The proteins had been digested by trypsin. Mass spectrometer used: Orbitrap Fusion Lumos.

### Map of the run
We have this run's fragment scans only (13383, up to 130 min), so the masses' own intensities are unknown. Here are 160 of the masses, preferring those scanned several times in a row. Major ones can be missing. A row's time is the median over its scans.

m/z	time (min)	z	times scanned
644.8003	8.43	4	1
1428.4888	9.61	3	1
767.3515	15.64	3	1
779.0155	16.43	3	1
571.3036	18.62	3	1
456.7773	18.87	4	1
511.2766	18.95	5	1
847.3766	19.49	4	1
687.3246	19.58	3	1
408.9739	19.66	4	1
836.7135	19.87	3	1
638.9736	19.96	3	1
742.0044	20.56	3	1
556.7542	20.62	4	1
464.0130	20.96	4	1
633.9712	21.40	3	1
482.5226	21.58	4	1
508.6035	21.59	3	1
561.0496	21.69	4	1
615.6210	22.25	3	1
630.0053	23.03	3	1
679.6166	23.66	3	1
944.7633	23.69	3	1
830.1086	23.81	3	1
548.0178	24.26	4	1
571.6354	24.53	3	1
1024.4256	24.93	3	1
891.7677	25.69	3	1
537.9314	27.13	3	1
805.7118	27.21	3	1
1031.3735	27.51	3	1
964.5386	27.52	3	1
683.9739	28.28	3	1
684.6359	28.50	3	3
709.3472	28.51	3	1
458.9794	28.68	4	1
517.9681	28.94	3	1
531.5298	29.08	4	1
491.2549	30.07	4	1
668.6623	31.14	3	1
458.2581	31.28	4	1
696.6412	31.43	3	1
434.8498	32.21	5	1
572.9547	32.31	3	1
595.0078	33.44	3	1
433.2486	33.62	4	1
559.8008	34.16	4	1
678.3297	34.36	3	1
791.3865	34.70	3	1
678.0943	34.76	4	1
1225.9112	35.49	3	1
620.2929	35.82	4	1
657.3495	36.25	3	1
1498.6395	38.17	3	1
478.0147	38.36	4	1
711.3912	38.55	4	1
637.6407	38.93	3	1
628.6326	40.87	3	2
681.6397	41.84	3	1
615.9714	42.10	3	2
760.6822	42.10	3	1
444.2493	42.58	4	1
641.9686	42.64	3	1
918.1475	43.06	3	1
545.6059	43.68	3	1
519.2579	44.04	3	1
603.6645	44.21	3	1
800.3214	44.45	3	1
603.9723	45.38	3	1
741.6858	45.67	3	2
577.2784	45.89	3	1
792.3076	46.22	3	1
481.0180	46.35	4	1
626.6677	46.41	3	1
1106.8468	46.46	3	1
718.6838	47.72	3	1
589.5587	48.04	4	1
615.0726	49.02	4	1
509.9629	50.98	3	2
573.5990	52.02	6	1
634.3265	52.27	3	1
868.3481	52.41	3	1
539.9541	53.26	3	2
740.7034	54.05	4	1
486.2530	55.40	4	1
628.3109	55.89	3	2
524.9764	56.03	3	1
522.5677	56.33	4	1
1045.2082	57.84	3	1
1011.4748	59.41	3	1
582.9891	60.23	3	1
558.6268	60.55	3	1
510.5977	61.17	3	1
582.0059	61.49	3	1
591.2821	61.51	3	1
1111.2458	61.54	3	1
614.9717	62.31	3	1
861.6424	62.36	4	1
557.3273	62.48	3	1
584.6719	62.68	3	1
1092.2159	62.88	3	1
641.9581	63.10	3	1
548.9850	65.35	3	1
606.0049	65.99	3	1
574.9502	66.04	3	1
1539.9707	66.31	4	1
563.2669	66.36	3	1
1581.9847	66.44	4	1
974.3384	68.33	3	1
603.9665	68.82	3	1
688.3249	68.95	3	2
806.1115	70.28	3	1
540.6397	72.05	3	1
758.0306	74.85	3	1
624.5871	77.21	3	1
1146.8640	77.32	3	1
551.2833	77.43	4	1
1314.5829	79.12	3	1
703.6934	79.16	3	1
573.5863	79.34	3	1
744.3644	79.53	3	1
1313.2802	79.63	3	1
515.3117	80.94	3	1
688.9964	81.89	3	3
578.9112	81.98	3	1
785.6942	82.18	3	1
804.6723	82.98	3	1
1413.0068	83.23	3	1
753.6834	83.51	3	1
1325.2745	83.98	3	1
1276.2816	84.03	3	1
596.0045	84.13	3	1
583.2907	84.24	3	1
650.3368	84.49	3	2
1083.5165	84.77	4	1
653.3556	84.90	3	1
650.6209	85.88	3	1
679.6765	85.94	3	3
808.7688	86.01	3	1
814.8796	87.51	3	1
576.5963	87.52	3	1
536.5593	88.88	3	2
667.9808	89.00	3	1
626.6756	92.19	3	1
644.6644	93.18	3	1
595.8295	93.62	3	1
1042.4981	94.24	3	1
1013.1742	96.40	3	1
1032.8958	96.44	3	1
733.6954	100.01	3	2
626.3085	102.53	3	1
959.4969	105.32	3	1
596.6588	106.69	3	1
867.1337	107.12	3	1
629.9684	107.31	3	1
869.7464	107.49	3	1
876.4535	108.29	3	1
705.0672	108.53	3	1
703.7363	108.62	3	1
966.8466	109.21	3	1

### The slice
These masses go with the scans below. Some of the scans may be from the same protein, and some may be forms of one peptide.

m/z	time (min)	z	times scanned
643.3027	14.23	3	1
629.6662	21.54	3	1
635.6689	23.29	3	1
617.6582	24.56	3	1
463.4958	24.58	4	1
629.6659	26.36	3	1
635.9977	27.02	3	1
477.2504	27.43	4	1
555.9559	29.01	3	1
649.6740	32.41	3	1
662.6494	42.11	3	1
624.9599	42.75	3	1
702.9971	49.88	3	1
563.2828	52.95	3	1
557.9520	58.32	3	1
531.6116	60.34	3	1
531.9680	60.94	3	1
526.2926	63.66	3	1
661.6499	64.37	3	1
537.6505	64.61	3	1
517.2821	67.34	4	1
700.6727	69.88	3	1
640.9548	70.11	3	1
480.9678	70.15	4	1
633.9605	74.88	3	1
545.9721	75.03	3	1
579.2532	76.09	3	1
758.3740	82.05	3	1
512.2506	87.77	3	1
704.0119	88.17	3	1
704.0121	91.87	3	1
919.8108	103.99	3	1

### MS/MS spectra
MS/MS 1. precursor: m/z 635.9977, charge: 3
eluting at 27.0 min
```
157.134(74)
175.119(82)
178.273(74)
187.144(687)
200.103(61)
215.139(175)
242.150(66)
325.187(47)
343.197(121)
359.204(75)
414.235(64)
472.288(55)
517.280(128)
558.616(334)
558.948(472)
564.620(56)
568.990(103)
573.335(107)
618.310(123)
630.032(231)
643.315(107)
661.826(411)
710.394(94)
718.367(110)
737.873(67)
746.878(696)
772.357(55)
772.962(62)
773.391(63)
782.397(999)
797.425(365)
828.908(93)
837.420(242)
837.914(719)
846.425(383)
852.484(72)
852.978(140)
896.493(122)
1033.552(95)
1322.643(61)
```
Annotation:
175.119  y1 +R
573.335  y5
710.394  y6 +H
797.425  y7 +S
896.493  y8 +V
1033.552  y9 +H
517.280  y9^2
618.310  y11^2 +SN[Deamidated]
1322.643  y12 +S
661.826  y12^2
718.367  y13^2 +L
746.878  y14^2 +G
782.397  y15^2 +A
846.425  y16^2 +Q
564.620  y16^3
215.139  b2 +TL
343.197  b3 +Q
414.235  b4 +A
737.873  y14-18^2
773.391  y15-18^2
837.420  y16-18^2
837.914  y16-17^2
325.187  b3-18
187.144  a2
200.103  int QA
242.150  int LQ
What it could be:
#1 TLQAGLSSN[Deamidated]HVSHGEVLR 0.98

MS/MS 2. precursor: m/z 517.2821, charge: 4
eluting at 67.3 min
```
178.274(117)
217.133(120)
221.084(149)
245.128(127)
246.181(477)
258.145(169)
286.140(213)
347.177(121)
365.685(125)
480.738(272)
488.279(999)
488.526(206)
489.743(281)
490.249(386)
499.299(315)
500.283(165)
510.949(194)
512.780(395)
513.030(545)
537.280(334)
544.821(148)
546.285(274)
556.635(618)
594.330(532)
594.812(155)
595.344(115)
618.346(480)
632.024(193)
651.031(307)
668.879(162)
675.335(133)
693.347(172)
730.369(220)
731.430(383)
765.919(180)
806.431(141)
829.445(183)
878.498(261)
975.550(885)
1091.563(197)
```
Annotation:
246.181  y2 +VK
490.249  y4 +DE
618.346  y5 +K
731.430  y6 +L
878.498  y7 +F
975.550  y8 +P
488.279  y8^2
544.821  y9^2 +L
595.344  y10^2 +T
668.879  y11^2 +F
765.919  y13^2 +GH
510.949  y13^3
556.635  y14^3 +H
594.330  y15^3 +L
632.024  y16^3 +L
651.031  y17^3 +G
488.526  y17^4
286.140  b3 +N[Deamidated]GL
730.369  b7
365.685  b7^2
489.743  b9^2 +FT
1091.563  b10 +L
546.285  b10^2
594.812  b11^2 +P
480.738  b9-18^2
537.280  b10-18^2
258.145  a3
512.780  precursor-18^4
513.030  precursor-17^4
217.133  int PF-28
245.128  int PF
What it could be:
#1 N[Deamidated]GLLHGHFTLPFLKDEVK 0.95

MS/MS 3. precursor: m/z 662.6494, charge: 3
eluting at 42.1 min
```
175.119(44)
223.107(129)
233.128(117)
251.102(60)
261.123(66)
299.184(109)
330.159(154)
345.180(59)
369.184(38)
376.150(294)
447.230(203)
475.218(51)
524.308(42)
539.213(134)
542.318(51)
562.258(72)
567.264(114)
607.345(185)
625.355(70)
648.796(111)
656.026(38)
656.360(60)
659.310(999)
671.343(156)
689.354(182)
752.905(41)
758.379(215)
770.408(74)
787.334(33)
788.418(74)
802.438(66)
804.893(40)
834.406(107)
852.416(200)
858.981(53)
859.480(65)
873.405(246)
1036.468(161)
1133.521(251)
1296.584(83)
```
Annotation:
175.119  y1 +R
758.379  b7
873.405  b8 +D
1036.468  b9 +Y
562.258  b10^2 +S
What it could be:
#1 RQASDSIDYSVGLTDMAR at M+1 0.80
#2 other 0.20

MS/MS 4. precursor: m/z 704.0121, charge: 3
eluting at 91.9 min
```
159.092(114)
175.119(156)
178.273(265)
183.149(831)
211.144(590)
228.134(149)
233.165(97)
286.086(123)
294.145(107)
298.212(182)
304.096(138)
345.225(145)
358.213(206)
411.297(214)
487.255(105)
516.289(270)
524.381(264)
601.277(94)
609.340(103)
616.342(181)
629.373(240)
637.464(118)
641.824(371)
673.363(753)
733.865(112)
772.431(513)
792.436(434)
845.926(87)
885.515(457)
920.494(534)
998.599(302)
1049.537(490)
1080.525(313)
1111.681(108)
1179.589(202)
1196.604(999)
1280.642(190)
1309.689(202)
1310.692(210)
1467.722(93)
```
Annotation:
609.340  y4
1080.525  y8
1179.589  y9 +V
1280.642  y10 +T
733.865  y11^2 +W
304.096  b2 +[Acetyl]-TC[Carbamidomethyl]
845.926  y13-17^2
286.086  b2-18
159.092  imm(W)
What it could be:
#1 [Acetyl]-TC[Carbamidomethyl]VQLWTVGNYHWYLK 0.40
#2 other 0.60

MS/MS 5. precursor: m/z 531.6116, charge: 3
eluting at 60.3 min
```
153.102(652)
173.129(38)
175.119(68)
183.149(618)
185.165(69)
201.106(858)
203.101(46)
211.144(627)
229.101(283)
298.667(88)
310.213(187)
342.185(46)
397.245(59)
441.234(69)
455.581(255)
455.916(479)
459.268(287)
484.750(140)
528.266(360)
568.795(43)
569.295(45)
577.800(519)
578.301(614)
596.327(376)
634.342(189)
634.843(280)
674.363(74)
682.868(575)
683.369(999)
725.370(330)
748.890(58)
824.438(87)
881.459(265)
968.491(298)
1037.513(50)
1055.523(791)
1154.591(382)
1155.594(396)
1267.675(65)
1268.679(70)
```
Annotation:
175.119  y1 +R
459.268  y4 +GNL
596.327  y5 +H
298.667  y5^2
725.370  y6 +E
824.438  y7 +V
881.459  y8 +G
441.234  y8^2
968.491  y9 +S
484.750  y9^2
1055.523  y10 +S
528.266  y10^2
1154.591  y11 +V
577.800  y11^2
1267.675  y12 +L
634.342  y12^2
682.868  y13^2 +P
455.581  y13^3
229.101  b2 +PM
1037.513  y10-18
568.795  y11-18^2
201.106  a2
183.149  int PL-28
211.144  int PL
310.213  int PLV
342.185  int MPL
397.245  int PLVS
569.295  y11-18^2 M+1
578.301  y11^2 M+1
634.843  y12^2 M+1
1155.594  y11 M+1
1268.679  y12 M+1
What it could be:
#1 PMPLVSSGVEHGNLR 0.99

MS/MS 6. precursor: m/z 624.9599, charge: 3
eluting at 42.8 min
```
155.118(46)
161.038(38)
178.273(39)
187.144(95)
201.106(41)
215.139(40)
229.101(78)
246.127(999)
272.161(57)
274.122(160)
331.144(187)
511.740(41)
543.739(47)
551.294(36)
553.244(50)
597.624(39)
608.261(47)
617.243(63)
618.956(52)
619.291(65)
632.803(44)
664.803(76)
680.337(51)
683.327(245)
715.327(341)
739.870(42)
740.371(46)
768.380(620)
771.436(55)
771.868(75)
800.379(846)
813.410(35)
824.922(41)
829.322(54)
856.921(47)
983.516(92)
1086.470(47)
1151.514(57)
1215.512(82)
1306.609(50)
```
Annotation:
617.243  y4
829.322  y6 +PD
1086.470  y8 +TR
543.739  y8^2
1215.512  y9 +E
608.261  y9^2
664.803  y10^2 +I
715.327  y11^2 +T
771.868  y12^2 +I
800.379  y13^2 +G
856.921  y14^2 +I
274.122  b2 +C[Carbamidomethyl]I
331.144  b3 +G
553.244  y4-64
511.740  y8-64^2
1151.514  y9-64
632.803  y10-64^2
683.327  y11-64^2
739.870  y12-64^2
768.380  y13-64^2
824.922  y14-64^2
246.127  a2
618.956  precursor-18^3
619.291  precursor-17^3
187.144  int IT-28
215.139  int IT
272.161  int GIT
740.371  y12-64^2 M+1
What it could be:
#1 C[Carbamidomethyl]IGITIETRPDYC[Carbamidomethyl]M[Oxidation]K 0.99

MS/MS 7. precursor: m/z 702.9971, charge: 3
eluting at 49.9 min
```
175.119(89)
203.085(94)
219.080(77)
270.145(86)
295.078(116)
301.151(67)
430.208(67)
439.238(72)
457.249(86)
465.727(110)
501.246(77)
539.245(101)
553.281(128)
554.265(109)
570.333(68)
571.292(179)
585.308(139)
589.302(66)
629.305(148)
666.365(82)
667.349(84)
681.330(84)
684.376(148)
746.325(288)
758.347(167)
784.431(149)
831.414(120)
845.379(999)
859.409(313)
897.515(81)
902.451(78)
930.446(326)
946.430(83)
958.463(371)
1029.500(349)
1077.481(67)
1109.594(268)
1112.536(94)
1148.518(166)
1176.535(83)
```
Annotation: nothing assigned
What it could be: unassigned

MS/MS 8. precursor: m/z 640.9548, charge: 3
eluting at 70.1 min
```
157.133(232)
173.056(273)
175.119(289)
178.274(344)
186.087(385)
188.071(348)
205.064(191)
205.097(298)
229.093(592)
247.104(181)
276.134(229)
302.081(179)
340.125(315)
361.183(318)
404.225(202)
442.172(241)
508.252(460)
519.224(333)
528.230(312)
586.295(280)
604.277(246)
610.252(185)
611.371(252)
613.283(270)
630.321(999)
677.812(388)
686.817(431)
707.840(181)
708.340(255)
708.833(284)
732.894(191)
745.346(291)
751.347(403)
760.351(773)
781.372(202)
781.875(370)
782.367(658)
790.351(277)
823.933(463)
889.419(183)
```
Annotation: nothing assigned
What it could be: none found

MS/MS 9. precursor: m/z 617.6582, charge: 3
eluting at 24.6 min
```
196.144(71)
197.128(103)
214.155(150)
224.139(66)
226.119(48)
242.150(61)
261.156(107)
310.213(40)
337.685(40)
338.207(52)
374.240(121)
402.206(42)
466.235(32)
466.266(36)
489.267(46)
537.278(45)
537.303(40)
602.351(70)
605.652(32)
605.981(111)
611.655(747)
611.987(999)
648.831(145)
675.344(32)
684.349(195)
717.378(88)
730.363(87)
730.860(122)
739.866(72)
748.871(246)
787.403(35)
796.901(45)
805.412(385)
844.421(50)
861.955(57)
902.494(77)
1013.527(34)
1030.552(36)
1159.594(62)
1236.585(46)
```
Annotation:
261.156  y2 +NK
374.240  y3 +L
489.267  y4 +D
602.351  y5 +I
717.378  y6 +D
902.494  y8 +GK
1030.552  y9 +Q
1159.594  y10 +E
648.831  y11^2 +H
684.349  y12^2 +A
748.871  y13^2 +E
805.412  y14^2 +I
537.278  y14^3
861.955  y15^2 +L
242.150  b2 +QL
1013.527  y9-17
739.866  y13-18^2
796.901  y14-17^2
224.139  b2-18
338.207  b3-17
466.266  b4-18
537.303  b5-18
675.344  b6-17
337.685  b6-18^2
402.206  b7-18^2
466.235  b8-18^2
730.363  b13-18^2
730.860  b13-17^2
787.403  b14-17^2
844.421  b15-17^2
214.155  a2
611.655  precursor-18^3
611.987  precursor-17^3
What it could be:
#1 QLIEAHEQGKDIDLNK 0.99

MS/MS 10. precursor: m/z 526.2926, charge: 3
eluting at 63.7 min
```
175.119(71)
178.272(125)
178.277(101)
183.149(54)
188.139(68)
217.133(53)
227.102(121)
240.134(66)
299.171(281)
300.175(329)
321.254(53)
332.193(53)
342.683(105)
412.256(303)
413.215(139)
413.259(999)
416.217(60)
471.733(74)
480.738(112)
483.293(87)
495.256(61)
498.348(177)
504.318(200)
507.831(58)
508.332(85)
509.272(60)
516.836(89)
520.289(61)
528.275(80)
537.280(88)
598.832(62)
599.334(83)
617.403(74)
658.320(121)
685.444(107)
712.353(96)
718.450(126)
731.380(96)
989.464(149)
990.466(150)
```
Annotation:
504.318  y4
617.403  y5 +L
718.450  y6 +T
598.832  y10^2
712.353  b7
480.738  b9^2 +FT
537.280  b10^2 +L
471.733  b9-18^2
528.275  b10-18^2
240.134  a3
520.289  precursor-18^3
599.334  y10^2 M+1
What it could be:
#1 N[Ammonia-loss]GLLHGHFTLPFLK 0.35
#2 other 0.65

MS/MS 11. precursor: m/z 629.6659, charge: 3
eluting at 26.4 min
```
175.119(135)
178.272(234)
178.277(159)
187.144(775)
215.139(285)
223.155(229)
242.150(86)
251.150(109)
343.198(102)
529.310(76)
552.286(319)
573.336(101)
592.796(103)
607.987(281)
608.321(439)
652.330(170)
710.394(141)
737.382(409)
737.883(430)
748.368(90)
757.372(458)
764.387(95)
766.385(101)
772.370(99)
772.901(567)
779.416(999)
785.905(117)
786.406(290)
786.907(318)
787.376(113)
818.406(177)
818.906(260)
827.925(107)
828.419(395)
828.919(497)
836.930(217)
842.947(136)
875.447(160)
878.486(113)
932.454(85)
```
Compared with scan 1, the neutral mass is about 19.00 Da lighter. Shared peaks include that scan's b2, b3, y1, y5 and y6. Shifted by that mass, divided by the ion's charge: scan 1's y12^2 to 652.330, y14^2 to 737.382, y15^2 to 772.901, y16^2 to 836.930.
Annotation:
175.119  y1 +R
573.336  y5
710.394  y6 +H
779.416  y7 +S[Dehydrated]
878.486  y8 +V
652.330  y12^2
737.382  y14^2 +GL
772.901  y15^2 +A
836.930  y16^2 +Q
215.139  b2 +TL
343.198  b3 +Q
764.387  y15-17^2
827.925  y16-18^2
828.419  y16-17^2
187.144  a2
242.150  int LQ
737.883  y14^2 M+1
828.919  y16-17^2 M+1
What it could be:
#1 TLQAGLSSNHVS[Dehydrated]HGEVLR 0.90

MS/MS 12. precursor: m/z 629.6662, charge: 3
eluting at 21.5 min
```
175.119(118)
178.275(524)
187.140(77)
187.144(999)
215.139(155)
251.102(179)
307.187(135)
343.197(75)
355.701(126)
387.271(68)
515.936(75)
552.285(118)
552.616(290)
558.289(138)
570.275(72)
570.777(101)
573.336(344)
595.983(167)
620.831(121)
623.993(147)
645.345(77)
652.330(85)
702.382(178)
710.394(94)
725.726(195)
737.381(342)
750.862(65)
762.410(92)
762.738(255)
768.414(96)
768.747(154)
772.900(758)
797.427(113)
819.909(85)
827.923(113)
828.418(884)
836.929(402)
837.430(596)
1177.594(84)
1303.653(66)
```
Annotation:
175.119  y1 +R
387.271  y3 +VL
573.336  y5 +GE
710.394  y6 +H
355.701  y6^2
797.427  y7 +S
1303.653  y12
652.330  y12^2
737.381  y14^2 +GL
772.900  y15^2 +A
836.929  y16^2 +Q
558.289  y16^3
595.983  y17^3 +L
215.139  b2 +TL
343.197  b3 +Q
1177.594  b12
750.862  b15^2 +HGE
827.923  y16-18^2
828.418  y16-17^2
187.144  a2
623.993  precursor-17^3
837.430  y16^2 M+1
What it could be:
#1 TLQAGLS[Dehydrated]SNHVSHGEVLR 0.45
#2 TLQAGLSS[Dehydrated]NHVSHGEVLR 0.40
#3 other 0.15

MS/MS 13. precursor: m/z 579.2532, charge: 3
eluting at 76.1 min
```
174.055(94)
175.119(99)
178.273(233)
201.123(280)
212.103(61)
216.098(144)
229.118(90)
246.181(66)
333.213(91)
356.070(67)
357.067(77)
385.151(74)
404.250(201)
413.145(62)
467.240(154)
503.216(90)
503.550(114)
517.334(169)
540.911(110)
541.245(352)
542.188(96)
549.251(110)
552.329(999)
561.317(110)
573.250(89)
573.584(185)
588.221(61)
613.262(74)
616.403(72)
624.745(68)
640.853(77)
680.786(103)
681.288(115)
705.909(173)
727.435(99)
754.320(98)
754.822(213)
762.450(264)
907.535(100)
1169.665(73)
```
Annotation:
175.119  y1 +R
561.317  y4 +C[Carbamidomethyl]LI
680.786  y11^2
754.320  y12^2 +F
503.216  y12^3
540.911  y13^3 +L
229.118  b2 +DL
201.123  a2
573.250  precursor-18^3
503.550  y12^3 M+1
681.288  y11^2 M+1
What it could be:
#1 DLFLASC[Carbamidomethyl]SQDC[Carbamidomethyl]LIR + a calcium ion in place of two protons (+37.947 Da) (site open) 0.40
#2 other 0.60

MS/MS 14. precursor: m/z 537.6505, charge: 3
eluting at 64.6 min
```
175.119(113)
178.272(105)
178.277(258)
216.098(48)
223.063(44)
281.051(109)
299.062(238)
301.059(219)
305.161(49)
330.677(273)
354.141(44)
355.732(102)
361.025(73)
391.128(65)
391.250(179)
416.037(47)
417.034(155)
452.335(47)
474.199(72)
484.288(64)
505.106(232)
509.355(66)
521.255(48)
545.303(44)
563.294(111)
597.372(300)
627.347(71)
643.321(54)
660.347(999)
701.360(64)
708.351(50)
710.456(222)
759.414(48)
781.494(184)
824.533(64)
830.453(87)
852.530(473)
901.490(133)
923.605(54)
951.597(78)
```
Annotation:
175.119  y1 +R
563.294  y4 +PQY
660.347  y5 +P
330.677  y5^2
759.414  y6 +V
830.453  y7 +A
901.490  y8 +A
484.288  b4
597.372  b5 +I
710.456  b6 +I
355.732  b6^2
781.494  b7 +A
391.250  b7^2
852.530  b8 +A
951.597  b9 +V
643.321  y5-17
824.533  a8
923.605  a9
What it could be:
#1 RLVDIIAAVPPQYR 0.99

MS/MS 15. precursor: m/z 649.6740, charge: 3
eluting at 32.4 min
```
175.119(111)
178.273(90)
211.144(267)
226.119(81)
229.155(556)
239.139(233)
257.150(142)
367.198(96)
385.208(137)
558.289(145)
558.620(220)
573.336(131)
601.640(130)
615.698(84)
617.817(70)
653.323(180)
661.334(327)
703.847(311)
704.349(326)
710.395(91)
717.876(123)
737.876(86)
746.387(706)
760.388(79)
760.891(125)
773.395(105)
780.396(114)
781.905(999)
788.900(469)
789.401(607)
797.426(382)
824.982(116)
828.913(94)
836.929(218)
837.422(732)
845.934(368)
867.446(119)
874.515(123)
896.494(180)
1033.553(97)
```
Against scan 1, this peptide measures about 41.03 Da heavier. Shared peaks include that scan's y1, y5, y6, y7, y8 and y9.
Annotation:
175.119  y1 +R
573.336  y5
710.395  y6 +H
797.426  y7 +S
896.494  y8 +V
1033.553  y9 +H
617.817  y11^2 +SN
661.334  y12^2 +S
717.876  y13^2 +L
746.387  y14^2 +G
781.905  y15^2 +A
845.934  y16^2 +Q
257.150  b2 +[Acetyl]-TL
385.208  b3 +Q
780.396  y7-17
737.876  y14-17^2
773.395  y15-17^2
836.929  y16-18^2
837.422  y16-17^2
239.139  b2-18
367.198  b3-18
229.155  a2
What it could be:
#1 [Acetyl]-TLQAGLSSNHVSHGEVLR 0.80
#2 other 0.20

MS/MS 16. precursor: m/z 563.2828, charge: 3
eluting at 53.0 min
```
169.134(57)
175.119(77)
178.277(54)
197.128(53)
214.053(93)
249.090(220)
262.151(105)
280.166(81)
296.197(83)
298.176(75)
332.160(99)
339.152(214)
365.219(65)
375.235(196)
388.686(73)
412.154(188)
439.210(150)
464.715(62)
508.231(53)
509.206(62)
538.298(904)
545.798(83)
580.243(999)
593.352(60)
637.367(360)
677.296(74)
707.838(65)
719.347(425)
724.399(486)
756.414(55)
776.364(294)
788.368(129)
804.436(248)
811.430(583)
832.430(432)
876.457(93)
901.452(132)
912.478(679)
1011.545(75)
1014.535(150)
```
Annotation:
175.119  y1 +R
262.151  y2 +S
375.235  y3 +L
538.298  y4 +Y
637.367  y5 +V
724.399  y6 +S
811.430  y7 +S
912.478  y8 +T
1011.545  y9 +V
249.090  b2 +TM[Oxidation]
412.154  b3 +Y
509.206  b4 +P
580.243  b5 +A
677.296  b6 +P
776.364  b7 +V
545.798  y10-18^2
169.134  int PV-28
197.128  int PV
280.166  int PVT-18
298.176  int PVT
332.160  int YPA
365.219  int PAPV
What it could be:
#1 TM[Oxidation]YPAPVTSSVYLSR 0.99

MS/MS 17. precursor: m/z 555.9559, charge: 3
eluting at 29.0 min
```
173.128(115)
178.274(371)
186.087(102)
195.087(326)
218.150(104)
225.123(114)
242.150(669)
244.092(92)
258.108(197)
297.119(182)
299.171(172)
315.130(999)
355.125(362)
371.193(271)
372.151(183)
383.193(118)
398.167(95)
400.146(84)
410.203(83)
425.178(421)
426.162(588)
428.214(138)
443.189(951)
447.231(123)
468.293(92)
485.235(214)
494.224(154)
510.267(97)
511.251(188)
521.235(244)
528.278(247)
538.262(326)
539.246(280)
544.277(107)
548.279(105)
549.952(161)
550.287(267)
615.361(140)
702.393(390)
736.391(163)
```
Annotation:
218.150  y2 +AK
468.293  y4 +HL
615.361  y5 +F
702.393  y6 +S
736.391  y13^2
195.087  b2 +GH
549.952  precursor-18^3
550.287  precursor-18^3 M+1
What it could be:
#1 GHT[Dehydrated]VKAVC[Carbamidomethyl]ESFHLAK 0.25
#2 GHTVKAVC[Carbamidomethyl]E[Dehydrated]SFHLAK 0.15
#3 other 0.60

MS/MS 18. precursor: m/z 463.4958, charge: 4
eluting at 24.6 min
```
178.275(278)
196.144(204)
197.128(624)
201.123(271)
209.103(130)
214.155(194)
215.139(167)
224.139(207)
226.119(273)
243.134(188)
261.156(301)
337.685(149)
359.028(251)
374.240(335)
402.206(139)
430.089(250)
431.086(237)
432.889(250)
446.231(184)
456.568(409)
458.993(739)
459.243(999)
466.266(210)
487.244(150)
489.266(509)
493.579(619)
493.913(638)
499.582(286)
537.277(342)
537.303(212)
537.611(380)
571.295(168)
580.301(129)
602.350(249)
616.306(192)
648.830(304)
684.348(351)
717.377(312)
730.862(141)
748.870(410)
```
Same neutral mass as scan 9, in a different charge state and at about the same time. The peaks in common include that scan's y3, y4, y5, y6, y11^2, y12^2, y13^2 and y14^3.
Annotation:
261.156  y2 +NK
374.240  y3 +L
489.266  y4 +D
602.350  y5 +I
717.377  y6 +D
580.301  y10^2
648.830  y11^2 +H
432.889  y11^3
684.348  y12^2 +A
456.568  y12^3
748.870  y13^2 +E
499.582  y13^3
537.277  y14^3 +I
571.295  y10-18^2
224.139  b2-18
466.266  b4-18
537.303  b5-18
337.685  b6-18^2
402.206  b7-18^2
616.306  b11-18^2
214.155  a2
458.993  precursor-18^4
459.243  precursor-17^4
209.103  int AH
215.139  int IE-28
243.134  int IE
537.611  y14^3 M+1
What it could be:
#1 QLIEAHEQGKDIDLNK 0.99

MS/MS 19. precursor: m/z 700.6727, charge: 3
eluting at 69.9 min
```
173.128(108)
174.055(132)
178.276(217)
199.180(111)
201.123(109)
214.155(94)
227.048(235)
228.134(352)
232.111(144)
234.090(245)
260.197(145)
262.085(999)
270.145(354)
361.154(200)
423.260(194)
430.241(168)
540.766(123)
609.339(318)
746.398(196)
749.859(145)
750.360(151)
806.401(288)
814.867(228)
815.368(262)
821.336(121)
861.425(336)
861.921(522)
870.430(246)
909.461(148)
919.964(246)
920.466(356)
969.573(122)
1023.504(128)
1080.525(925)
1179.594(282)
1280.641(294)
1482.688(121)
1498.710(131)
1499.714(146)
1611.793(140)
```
Annotation:
260.197  y2 +LK
423.260  y3 +Y
609.339  y4 +W
746.398  y5 +H
909.461  y6 +Y
1023.504  y7 +N
1080.525  y8 +G
540.766  y8^2
1179.594  y9 +V
1280.641  y10 +T
1498.710  y11 +W[Dioxidation]
749.859  y11^2
1611.793  y12 +L
806.401  y12^2
870.430  y13^2 +Q
919.964  y14^2 +V
262.085  b2 +TC[Carbamidomethyl]
361.154  b3 +V
861.425  y13-18^2
861.921  y13-17^2
234.090  a2
173.128  int TV-28
201.123  int TV
228.134  int VQ
750.360  y11^2 M+1
920.466  y14^2 M+1
1499.714  y11 M+1
What it could be:
#1 TC[Carbamidomethyl]VQLW[Dioxidation]TVGNYHWYLK 0.90

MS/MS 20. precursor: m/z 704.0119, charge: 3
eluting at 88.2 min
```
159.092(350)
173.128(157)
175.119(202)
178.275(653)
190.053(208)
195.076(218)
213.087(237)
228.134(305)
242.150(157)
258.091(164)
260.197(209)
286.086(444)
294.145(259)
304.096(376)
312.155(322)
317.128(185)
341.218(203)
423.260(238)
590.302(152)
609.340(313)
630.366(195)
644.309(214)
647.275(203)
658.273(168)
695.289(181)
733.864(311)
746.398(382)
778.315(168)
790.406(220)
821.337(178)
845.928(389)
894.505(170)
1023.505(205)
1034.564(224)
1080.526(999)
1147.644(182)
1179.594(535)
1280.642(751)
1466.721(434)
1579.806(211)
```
Against scan 19, this peptide measures about 10.02 Da heavier. The peaks in common include that scan's y2, y3, y4, y5, y7, y8, y9 and y10.
Annotation:
260.197  y2 +LK
423.260  y3 +Y
609.340  y4 +W
746.398  y5 +H
1023.505  y7 +NY
1080.526  y8 +G
1179.594  y9 +V
590.302  y9^2
1280.642  y10 +T
1466.721  y11 +W
733.864  y11^2
1579.806  y12 +L
790.406  y12^2
304.096  b2 +[Acetyl]-TC[Carbamidomethyl]
644.309  b5 +VQL
845.928  y13-17^2
286.086  b2-18
228.134  int VQ
242.150  int QL
341.218  int VQL
159.092  imm(W)
What it could be:
#1 [Acetyl]-TC[Carbamidomethyl]VQLWTVGNYHWYLK 0.85
#2 other 0.15

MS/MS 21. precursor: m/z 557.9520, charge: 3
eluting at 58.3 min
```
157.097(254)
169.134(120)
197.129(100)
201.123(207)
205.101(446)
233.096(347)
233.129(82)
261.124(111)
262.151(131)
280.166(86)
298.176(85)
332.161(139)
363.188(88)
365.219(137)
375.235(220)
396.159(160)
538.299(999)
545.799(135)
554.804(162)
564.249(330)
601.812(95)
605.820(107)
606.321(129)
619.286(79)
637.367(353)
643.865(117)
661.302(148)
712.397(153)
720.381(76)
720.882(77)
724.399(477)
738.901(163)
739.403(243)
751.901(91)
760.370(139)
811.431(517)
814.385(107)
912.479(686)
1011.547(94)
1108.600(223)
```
Compared with scan 16, the neutral mass is about 15.99 Da lighter. Recurring here: that scan's y2, y3, y4, y5, y6, y7, y8 and y9. Shifted by that mass: that scan's b2 to 233.096, b3 to 396.159, b5 to 564.249, b6 to 661.302, b7 to 760.370.
Annotation:
262.151  y2 +SR
375.235  y3 +L
538.299  y4 +Y
637.367  y5 +V
724.399  y6 +S
811.431  y7 +S
912.479  y8 +T
1011.547  y9 +V
1108.600  y10 +P
554.804  y10^2
720.381  y13^2 +YPA
233.096  b2 +TM
396.159  b3 +Y
564.249  b5 +PA
661.302  b6 +P
760.370  b7 +V
545.799  y10-18^2
205.101  a2
169.134  int PV-28
197.129  int PV
201.123  int VT
233.129  int YP-28
261.124  int YP
280.166  int PVT-18
298.176  int PVT
332.161  int YPA
365.219  int PAPV
720.882  y13^2 M+1
What it could be:
#1 TMYPAPVTSSVYLSR 0.99

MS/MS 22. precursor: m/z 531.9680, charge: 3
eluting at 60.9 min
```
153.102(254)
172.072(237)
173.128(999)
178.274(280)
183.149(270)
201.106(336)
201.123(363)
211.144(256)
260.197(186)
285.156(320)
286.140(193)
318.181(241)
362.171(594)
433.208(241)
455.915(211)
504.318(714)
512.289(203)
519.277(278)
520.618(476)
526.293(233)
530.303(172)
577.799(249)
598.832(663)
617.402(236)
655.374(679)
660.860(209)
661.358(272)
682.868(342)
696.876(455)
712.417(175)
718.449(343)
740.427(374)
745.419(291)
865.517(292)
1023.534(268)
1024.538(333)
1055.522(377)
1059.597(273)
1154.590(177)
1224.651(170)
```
Annotation:
260.197  y2 +LK
504.318  y4 +PF
617.402  y5 +L
718.449  y6 +T
865.517  y7 +F
1059.597  y9 +GH
530.303  y9^2
598.832  y10^2 +H
655.374  y11^2 +L
740.427  y13^2 +GL
172.072  b2 +NG
285.156  b3 +L
526.293  precursor-17^3
What it could be:
#1 NGLLHGHFTLPFLK 0.99

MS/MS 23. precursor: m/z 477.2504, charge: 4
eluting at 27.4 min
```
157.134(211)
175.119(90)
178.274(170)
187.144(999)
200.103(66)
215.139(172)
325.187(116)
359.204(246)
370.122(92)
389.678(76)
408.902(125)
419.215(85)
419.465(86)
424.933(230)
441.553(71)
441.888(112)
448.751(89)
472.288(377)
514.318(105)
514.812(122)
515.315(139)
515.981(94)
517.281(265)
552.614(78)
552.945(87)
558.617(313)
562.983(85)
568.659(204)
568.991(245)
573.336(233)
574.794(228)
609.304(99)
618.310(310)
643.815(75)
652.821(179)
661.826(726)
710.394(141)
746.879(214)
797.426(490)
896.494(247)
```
Same neutral mass as scan 1, in a different charge state and at about the same time. Shared peaks include that scan's y5, y6, y7, y8, y9^2, y11^2, y12^2 and y14^2.
Annotation:
175.119  y1 +R
573.336  y5
710.394  y6 +H
797.426  y7 +S
896.494  y8 +V
448.751  y8^2
517.281  y9^2 +H
574.794  y10^2 +N[Deamidated]
618.310  y11^2 +S
661.826  y12^2 +S
441.553  y12^3
746.879  y14^2 +GL
215.139  b2 +TL
609.304  y11-18^2
652.821  y12-18^2
325.187  b3-18
187.144  a2
200.103  int QA
441.888  y12^3 M+1
What it could be:
#1 TLQAGLSSN[Deamidated]HVSHGEVLR 0.98

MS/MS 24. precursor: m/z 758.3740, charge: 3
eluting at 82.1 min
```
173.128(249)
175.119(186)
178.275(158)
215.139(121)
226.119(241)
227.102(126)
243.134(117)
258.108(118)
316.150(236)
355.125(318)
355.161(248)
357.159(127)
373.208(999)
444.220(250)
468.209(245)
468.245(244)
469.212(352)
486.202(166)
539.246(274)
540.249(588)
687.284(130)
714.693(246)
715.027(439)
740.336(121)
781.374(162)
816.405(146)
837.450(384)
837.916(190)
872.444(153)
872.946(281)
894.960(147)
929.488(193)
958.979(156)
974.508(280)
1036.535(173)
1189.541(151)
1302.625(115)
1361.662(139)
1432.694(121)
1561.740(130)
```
Annotation:
373.208  y3 +PEK
837.450  y7
974.508  y8 +H
1361.662  y11 +SNW
1432.694  y12 +A
1561.740  y13 +E
781.374  y13^2
837.916  y14^2 +I
958.979  y16^2 +EL
714.693  y18^3 +PQ
357.159  b3 +MPQ
486.202  b4 +E
355.161  int PQE
468.245  int PQEL
715.027  y18^3 M+1
What it could be:
#1 MPQELIEASNWHGFFLPEK 0.99

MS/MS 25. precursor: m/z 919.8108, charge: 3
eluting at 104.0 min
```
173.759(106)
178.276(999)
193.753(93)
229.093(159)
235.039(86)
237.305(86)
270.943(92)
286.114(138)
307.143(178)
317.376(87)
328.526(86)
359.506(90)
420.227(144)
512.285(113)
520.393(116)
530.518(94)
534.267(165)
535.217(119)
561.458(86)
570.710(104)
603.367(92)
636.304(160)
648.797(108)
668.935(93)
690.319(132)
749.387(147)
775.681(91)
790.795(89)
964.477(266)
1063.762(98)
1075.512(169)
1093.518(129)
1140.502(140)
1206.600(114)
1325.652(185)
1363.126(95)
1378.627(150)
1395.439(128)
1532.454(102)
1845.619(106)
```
Annotation:
307.143  y2 +C[Carbamidomethyl]K
420.227  y3 +I
636.304  y5 +SE
749.387  y6 +L
964.477  y9 +GGT
1093.518  y10 +E
1206.600  y11 +I
229.093  b2 +NN
286.114  b3 +G
512.285  b5 +IL
1325.652  b12
1075.512  y10-18
What it could be:
#1 NNGILPLSNEC[Carbamidomethyl]LLLIEGGTLSEIC[Carbamidomethyl]K 0.90

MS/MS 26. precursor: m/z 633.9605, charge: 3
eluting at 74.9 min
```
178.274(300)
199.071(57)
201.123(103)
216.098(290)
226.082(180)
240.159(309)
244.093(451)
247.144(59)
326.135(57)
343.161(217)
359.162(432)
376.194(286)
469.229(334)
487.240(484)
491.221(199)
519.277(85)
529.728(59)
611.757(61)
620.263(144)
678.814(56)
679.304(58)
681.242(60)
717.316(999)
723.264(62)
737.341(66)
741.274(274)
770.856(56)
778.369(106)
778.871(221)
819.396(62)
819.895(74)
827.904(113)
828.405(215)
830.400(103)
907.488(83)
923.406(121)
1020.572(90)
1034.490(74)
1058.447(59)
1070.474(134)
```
Annotation:
376.194  y4
491.221  y5 +D
620.263  y6 +E
717.316  y7 +P
359.162  y7^2
830.400  y8 +L
1034.490  y10 +GF
679.304  y13^2 +VAE[Cation:Al]
244.093  b2 +NE
343.161  b3 +V
923.406  b9
1070.474  b10 +F
819.895  y16-18^2
226.082  b2-18
326.135  b3-17
216.098  a2
201.123  int SL
What it could be:
#1 NEVSLVAEGFLPEDGSGR with an aluminium ion in place of three protons (+23.958 Da) (unlocalised) 0.90

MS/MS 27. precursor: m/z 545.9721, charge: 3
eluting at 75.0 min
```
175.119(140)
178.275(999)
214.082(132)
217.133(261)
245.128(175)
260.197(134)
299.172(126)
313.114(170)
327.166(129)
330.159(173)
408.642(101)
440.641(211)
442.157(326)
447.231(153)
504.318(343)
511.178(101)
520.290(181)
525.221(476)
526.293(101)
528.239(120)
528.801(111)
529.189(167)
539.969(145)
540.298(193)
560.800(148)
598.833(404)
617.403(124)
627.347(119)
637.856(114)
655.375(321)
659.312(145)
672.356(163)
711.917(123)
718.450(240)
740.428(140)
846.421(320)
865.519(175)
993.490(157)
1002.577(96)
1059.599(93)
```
Compared with scan 22, the neutral mass is about 42.01 Da heavier. Shared peaks include that scan's y4, y5, y6, y7, y9, y10^2, y11^2 and y13^2. Shifted by that mass: scan 22's b2 to 214.082, b3 to 327.166.
Annotation:
260.197  y2 +LK
504.318  y4 +PF
617.403  y5 +L
718.450  y6 +T
865.519  y7 +F
1002.577  y8 +H
1059.599  y9 +G
598.833  y10^2 +H
655.375  y11^2 +L
711.917  y12^2 +L
740.428  y13^2 +G
214.082  b2 +[Acetyl]-NG
327.166  b3 +L
299.172  a3
539.969  precursor-18^3
540.298  precursor-17^3
What it could be:
#1 [Acetyl]-NGLLHGHFTLPFLK 0.85
#2 other 0.15

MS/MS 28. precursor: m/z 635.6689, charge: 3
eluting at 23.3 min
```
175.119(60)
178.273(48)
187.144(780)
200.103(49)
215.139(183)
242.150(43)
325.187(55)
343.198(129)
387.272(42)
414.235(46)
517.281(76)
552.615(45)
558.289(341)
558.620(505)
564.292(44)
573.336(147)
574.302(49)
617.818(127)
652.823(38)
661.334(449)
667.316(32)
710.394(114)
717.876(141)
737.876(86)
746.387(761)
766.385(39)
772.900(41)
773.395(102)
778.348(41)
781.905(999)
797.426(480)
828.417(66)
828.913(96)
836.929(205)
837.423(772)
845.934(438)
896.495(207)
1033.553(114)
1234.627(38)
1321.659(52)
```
Compared with scan 1, this peptide measures about 0.99 Da lighter. Recurring here: scan 1's b4, y1, y5, y6, y7, y8, y9 and y9^2. Moved by the same mass, divided by the ion's charge: that scan's y11^2 to 617.818, y12 to 1321.659, y12^2 to 661.334, y13^2 to 717.876, y14^2 to 746.387.
Annotation:
175.119  y1 +R
387.272  y3 +VL
573.336  y5 +GE
710.394  y6 +H
797.426  y7 +S
896.495  y8 +V
1033.553  y9 +H
517.281  y9^2
574.302  y10^2 +N
1234.627  y11 +S
617.818  y11^2
1321.659  y12 +S
661.334  y12^2
717.876  y13^2 +L
746.387  y14^2 +G
781.905  y15^2 +A
845.934  y16^2 +Q
564.292  y16^3
215.139  b2 +TL
343.198  b3 +Q
414.235  b4 +A
652.823  y12-17^2
737.876  y14-17^2
772.900  y15-18^2
773.395  y15-17^2
836.929  y16-18^2
837.423  y16-17^2
325.187  b3-18
187.144  a2
200.103  int QA
242.150  int LQ
What it could be:
#1 TLQAGLSSNHVSHGEVLR 0.99

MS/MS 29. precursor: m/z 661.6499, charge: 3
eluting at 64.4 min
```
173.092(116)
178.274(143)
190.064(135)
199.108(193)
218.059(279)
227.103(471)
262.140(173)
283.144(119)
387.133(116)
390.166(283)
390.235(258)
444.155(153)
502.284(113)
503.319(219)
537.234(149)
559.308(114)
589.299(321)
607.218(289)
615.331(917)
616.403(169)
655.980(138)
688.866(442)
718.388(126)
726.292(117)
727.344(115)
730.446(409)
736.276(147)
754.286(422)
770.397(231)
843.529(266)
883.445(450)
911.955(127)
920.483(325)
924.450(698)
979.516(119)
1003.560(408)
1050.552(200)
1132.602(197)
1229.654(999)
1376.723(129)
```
Annotation:
262.140  y2 +DK
390.235  y3 +K
503.319  y4 +I
616.403  y5 +L
730.446  y6 +N
843.529  y7 +L
1003.560  y8 +C[Carbamidomethyl]
502.284  y8^2
1132.602  y9 +E
1229.654  y10 +P
615.331  y10^2
1376.723  y11 +F
688.866  y11^2
770.397  y12^2 +Y
883.445  y14^2 +PE
589.299  y14^3
911.955  y15^2 +G
218.059  b2 +C[Carbamidomethyl]G
444.155  b4 +PE
607.218  b5 +Y
754.286  b6 +F
736.276  b6-18
190.064  a2
726.292  a6
655.980  precursor-17^3
199.108  int PE-28
227.103  int PE
387.133  int PEC[Carbamidomethyl]
390.166  int PEY
537.234  int PEYF
727.344  int PEC[Carbamidomethyl]LNL
What it could be:
#1 C[Carbamidomethyl]GPEYFPEC[Carbamidomethyl]LNLIKDK 0.99

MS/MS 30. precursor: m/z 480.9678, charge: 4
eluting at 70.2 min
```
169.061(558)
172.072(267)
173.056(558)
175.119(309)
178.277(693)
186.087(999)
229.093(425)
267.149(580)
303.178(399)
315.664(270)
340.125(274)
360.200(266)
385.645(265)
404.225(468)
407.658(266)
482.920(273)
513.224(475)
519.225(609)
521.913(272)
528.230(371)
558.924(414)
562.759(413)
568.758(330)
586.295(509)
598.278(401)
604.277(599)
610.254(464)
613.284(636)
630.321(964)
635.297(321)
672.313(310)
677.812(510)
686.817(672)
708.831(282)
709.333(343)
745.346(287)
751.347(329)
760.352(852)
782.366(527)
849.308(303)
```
Annotation:
175.119  y1 +R
303.178  y3 +GA
404.225  y4 +T
407.658  y7^2 +C[Carbamidomethyl]PE[Cation:Al]
635.297  y12^2
708.831  y13^2 +F
782.366  y14^2 +F
173.056  b2 +GD
340.125  b4-18
709.333  y13^2 M+1
What it could be:
#1 GDGQFFAVSVVC[Carbamidomethyl]PETGAR, carrying an aluminium ion in place of three protons (+23.958 Da) at an undetermined site 0.40
#2 other 0.60

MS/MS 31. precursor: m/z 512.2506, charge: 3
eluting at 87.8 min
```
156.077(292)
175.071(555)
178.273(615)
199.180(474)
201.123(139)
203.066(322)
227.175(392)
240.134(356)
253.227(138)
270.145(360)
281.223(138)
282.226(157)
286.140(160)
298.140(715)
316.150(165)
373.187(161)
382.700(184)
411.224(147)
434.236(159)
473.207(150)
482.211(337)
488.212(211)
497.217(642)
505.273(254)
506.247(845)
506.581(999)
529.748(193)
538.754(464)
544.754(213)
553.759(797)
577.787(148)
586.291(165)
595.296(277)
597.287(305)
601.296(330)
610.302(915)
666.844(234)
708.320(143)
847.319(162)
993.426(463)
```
Annotation:
993.426  y8
497.217  y8^2
553.759  y9^2 +L
610.302  y10^2 +I
666.844  y11^2 +L
203.066  b2 +DS
316.150  b3 +L
488.212  y8-18^2
544.754  y9-18^2
601.296  y10-18^2
298.140  b3-18
411.224  b4-18
175.071  a2
506.247  precursor-18^3
199.180  int LI-28
201.123  int SL
227.175  int LI
373.187  int PFQ
506.581  precursor-18^3 M+1
What it could be:
#1 DSLILPFQFSSEK with an aluminium ion in place of three protons (+23.958 Da) (unlocalised) 0.40
#2 other 0.60

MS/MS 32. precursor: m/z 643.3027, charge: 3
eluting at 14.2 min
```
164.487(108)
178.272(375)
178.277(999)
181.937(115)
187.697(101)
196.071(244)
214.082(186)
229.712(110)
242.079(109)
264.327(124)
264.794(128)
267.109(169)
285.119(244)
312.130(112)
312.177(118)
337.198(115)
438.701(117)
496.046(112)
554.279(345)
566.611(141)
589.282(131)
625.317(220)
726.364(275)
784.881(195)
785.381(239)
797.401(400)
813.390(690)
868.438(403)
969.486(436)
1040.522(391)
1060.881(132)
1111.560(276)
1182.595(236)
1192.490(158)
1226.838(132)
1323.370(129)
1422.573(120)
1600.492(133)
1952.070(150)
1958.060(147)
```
Annotation:
312.177  y2 +HR
554.279  y5 +GGQ
625.317  y6 +A
726.364  y7 +T
797.401  y8 +A
868.438  y9 +A
969.486  y10 +T
1040.522  y11 +A
1111.560  y12 +A
1182.595  y13 +A
784.881  y19^2
813.390  y20^2 +G
214.082  b3-18
285.119  b4-18
785.381  y19^2 M+1
What it could be:
#1 GSSAGGGGSGAAAATAATAGGQHR 0.99

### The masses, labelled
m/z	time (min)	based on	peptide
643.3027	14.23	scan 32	GSSAGGGGSGAAAATAATAGGQHR
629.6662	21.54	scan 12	TLQAGLS[Dehydrated]SNHVSHGEVLR (site uncertain)
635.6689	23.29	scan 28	TLQAGLSSNHVSHGEVLR
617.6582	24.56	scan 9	QLIEAHEQGKDIDLNK
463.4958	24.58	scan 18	QLIEAHEQGKDIDLNK
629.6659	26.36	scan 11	TLQAGLSSNHVS[Dehydrated]HGEVLR
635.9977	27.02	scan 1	TLQAGLSSN[Deamidated]HVSHGEVLR
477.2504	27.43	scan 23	TLQAGLSSN[Deamidated]HVSHGEVLR
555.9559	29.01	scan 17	GHT[Dehydrated]VKAVC[Carbamidomethyl]ESFHLAK (only a guess)
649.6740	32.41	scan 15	[Acetyl]-TLQAGLSSNHVSHGEVLR (uncertain)
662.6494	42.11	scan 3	RQASDSIDYSVGLTDMAR at M+1 (uncertain)
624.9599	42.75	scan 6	C[Carbamidomethyl]IGITIETRPDYC[Carbamidomethyl]M[Oxidation]K
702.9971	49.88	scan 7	unlabelled
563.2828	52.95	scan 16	TM[Oxidation]YPAPVTSSVYLSR
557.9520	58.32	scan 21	TMYPAPVTSSVYLSR
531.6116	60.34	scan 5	PMPLVSSGVEHGNLR
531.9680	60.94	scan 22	NGLLHGHFTLPFLK
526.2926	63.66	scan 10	N[Ammonia-loss]GLLHGHFTLPFLK (only a guess)
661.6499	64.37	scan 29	C[Carbamidomethyl]GPEYFPEC[Carbamidomethyl]LNLIKDK
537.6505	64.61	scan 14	RLVDIIAAVPPQYR
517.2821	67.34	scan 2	N[Deamidated]GLLHGHFTLPFLKDEVK
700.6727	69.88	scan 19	TC[Carbamidomethyl]VQLW[Dioxidation]TVGNYHWYLK
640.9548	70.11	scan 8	unlabelled
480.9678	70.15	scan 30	GDGQFFAVSVVC[Carbamidomethyl]PETGAR with an aluminium ion in place of three protons (+23.958 Da); the site is not settled (only a guess)
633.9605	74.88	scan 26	NEVSLVAEGFLPEDGSGR with an aluminium ion in place of three protons (+23.958 Da); the site is not settled
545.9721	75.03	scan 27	[Acetyl]-NGLLHGHFTLPFLK
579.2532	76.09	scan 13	DLFLASC[Carbamidomethyl]SQDC[Carbamidomethyl]LIR and a calcium ion in place of two protons (+37.947 Da), position not fixed by the fragments (only a guess)
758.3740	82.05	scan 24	MPQELIEASNWHGFFLPEK
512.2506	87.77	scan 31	DSLILPFQFSSEK plus an aluminium ion in place of three protons (+23.958 Da), site not determined (only a guess)
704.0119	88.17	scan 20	[Acetyl]-TC[Carbamidomethyl]VQLWTVGNYHWYLK
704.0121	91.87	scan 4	[Acetyl]-TC[Carbamidomethyl]VQLWTVGNYHWYLK (only a guess)
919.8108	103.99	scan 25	NNGILPLSNEC[Carbamidomethyl]LLLIEGGTLSEIC[Carbamidomethyl]K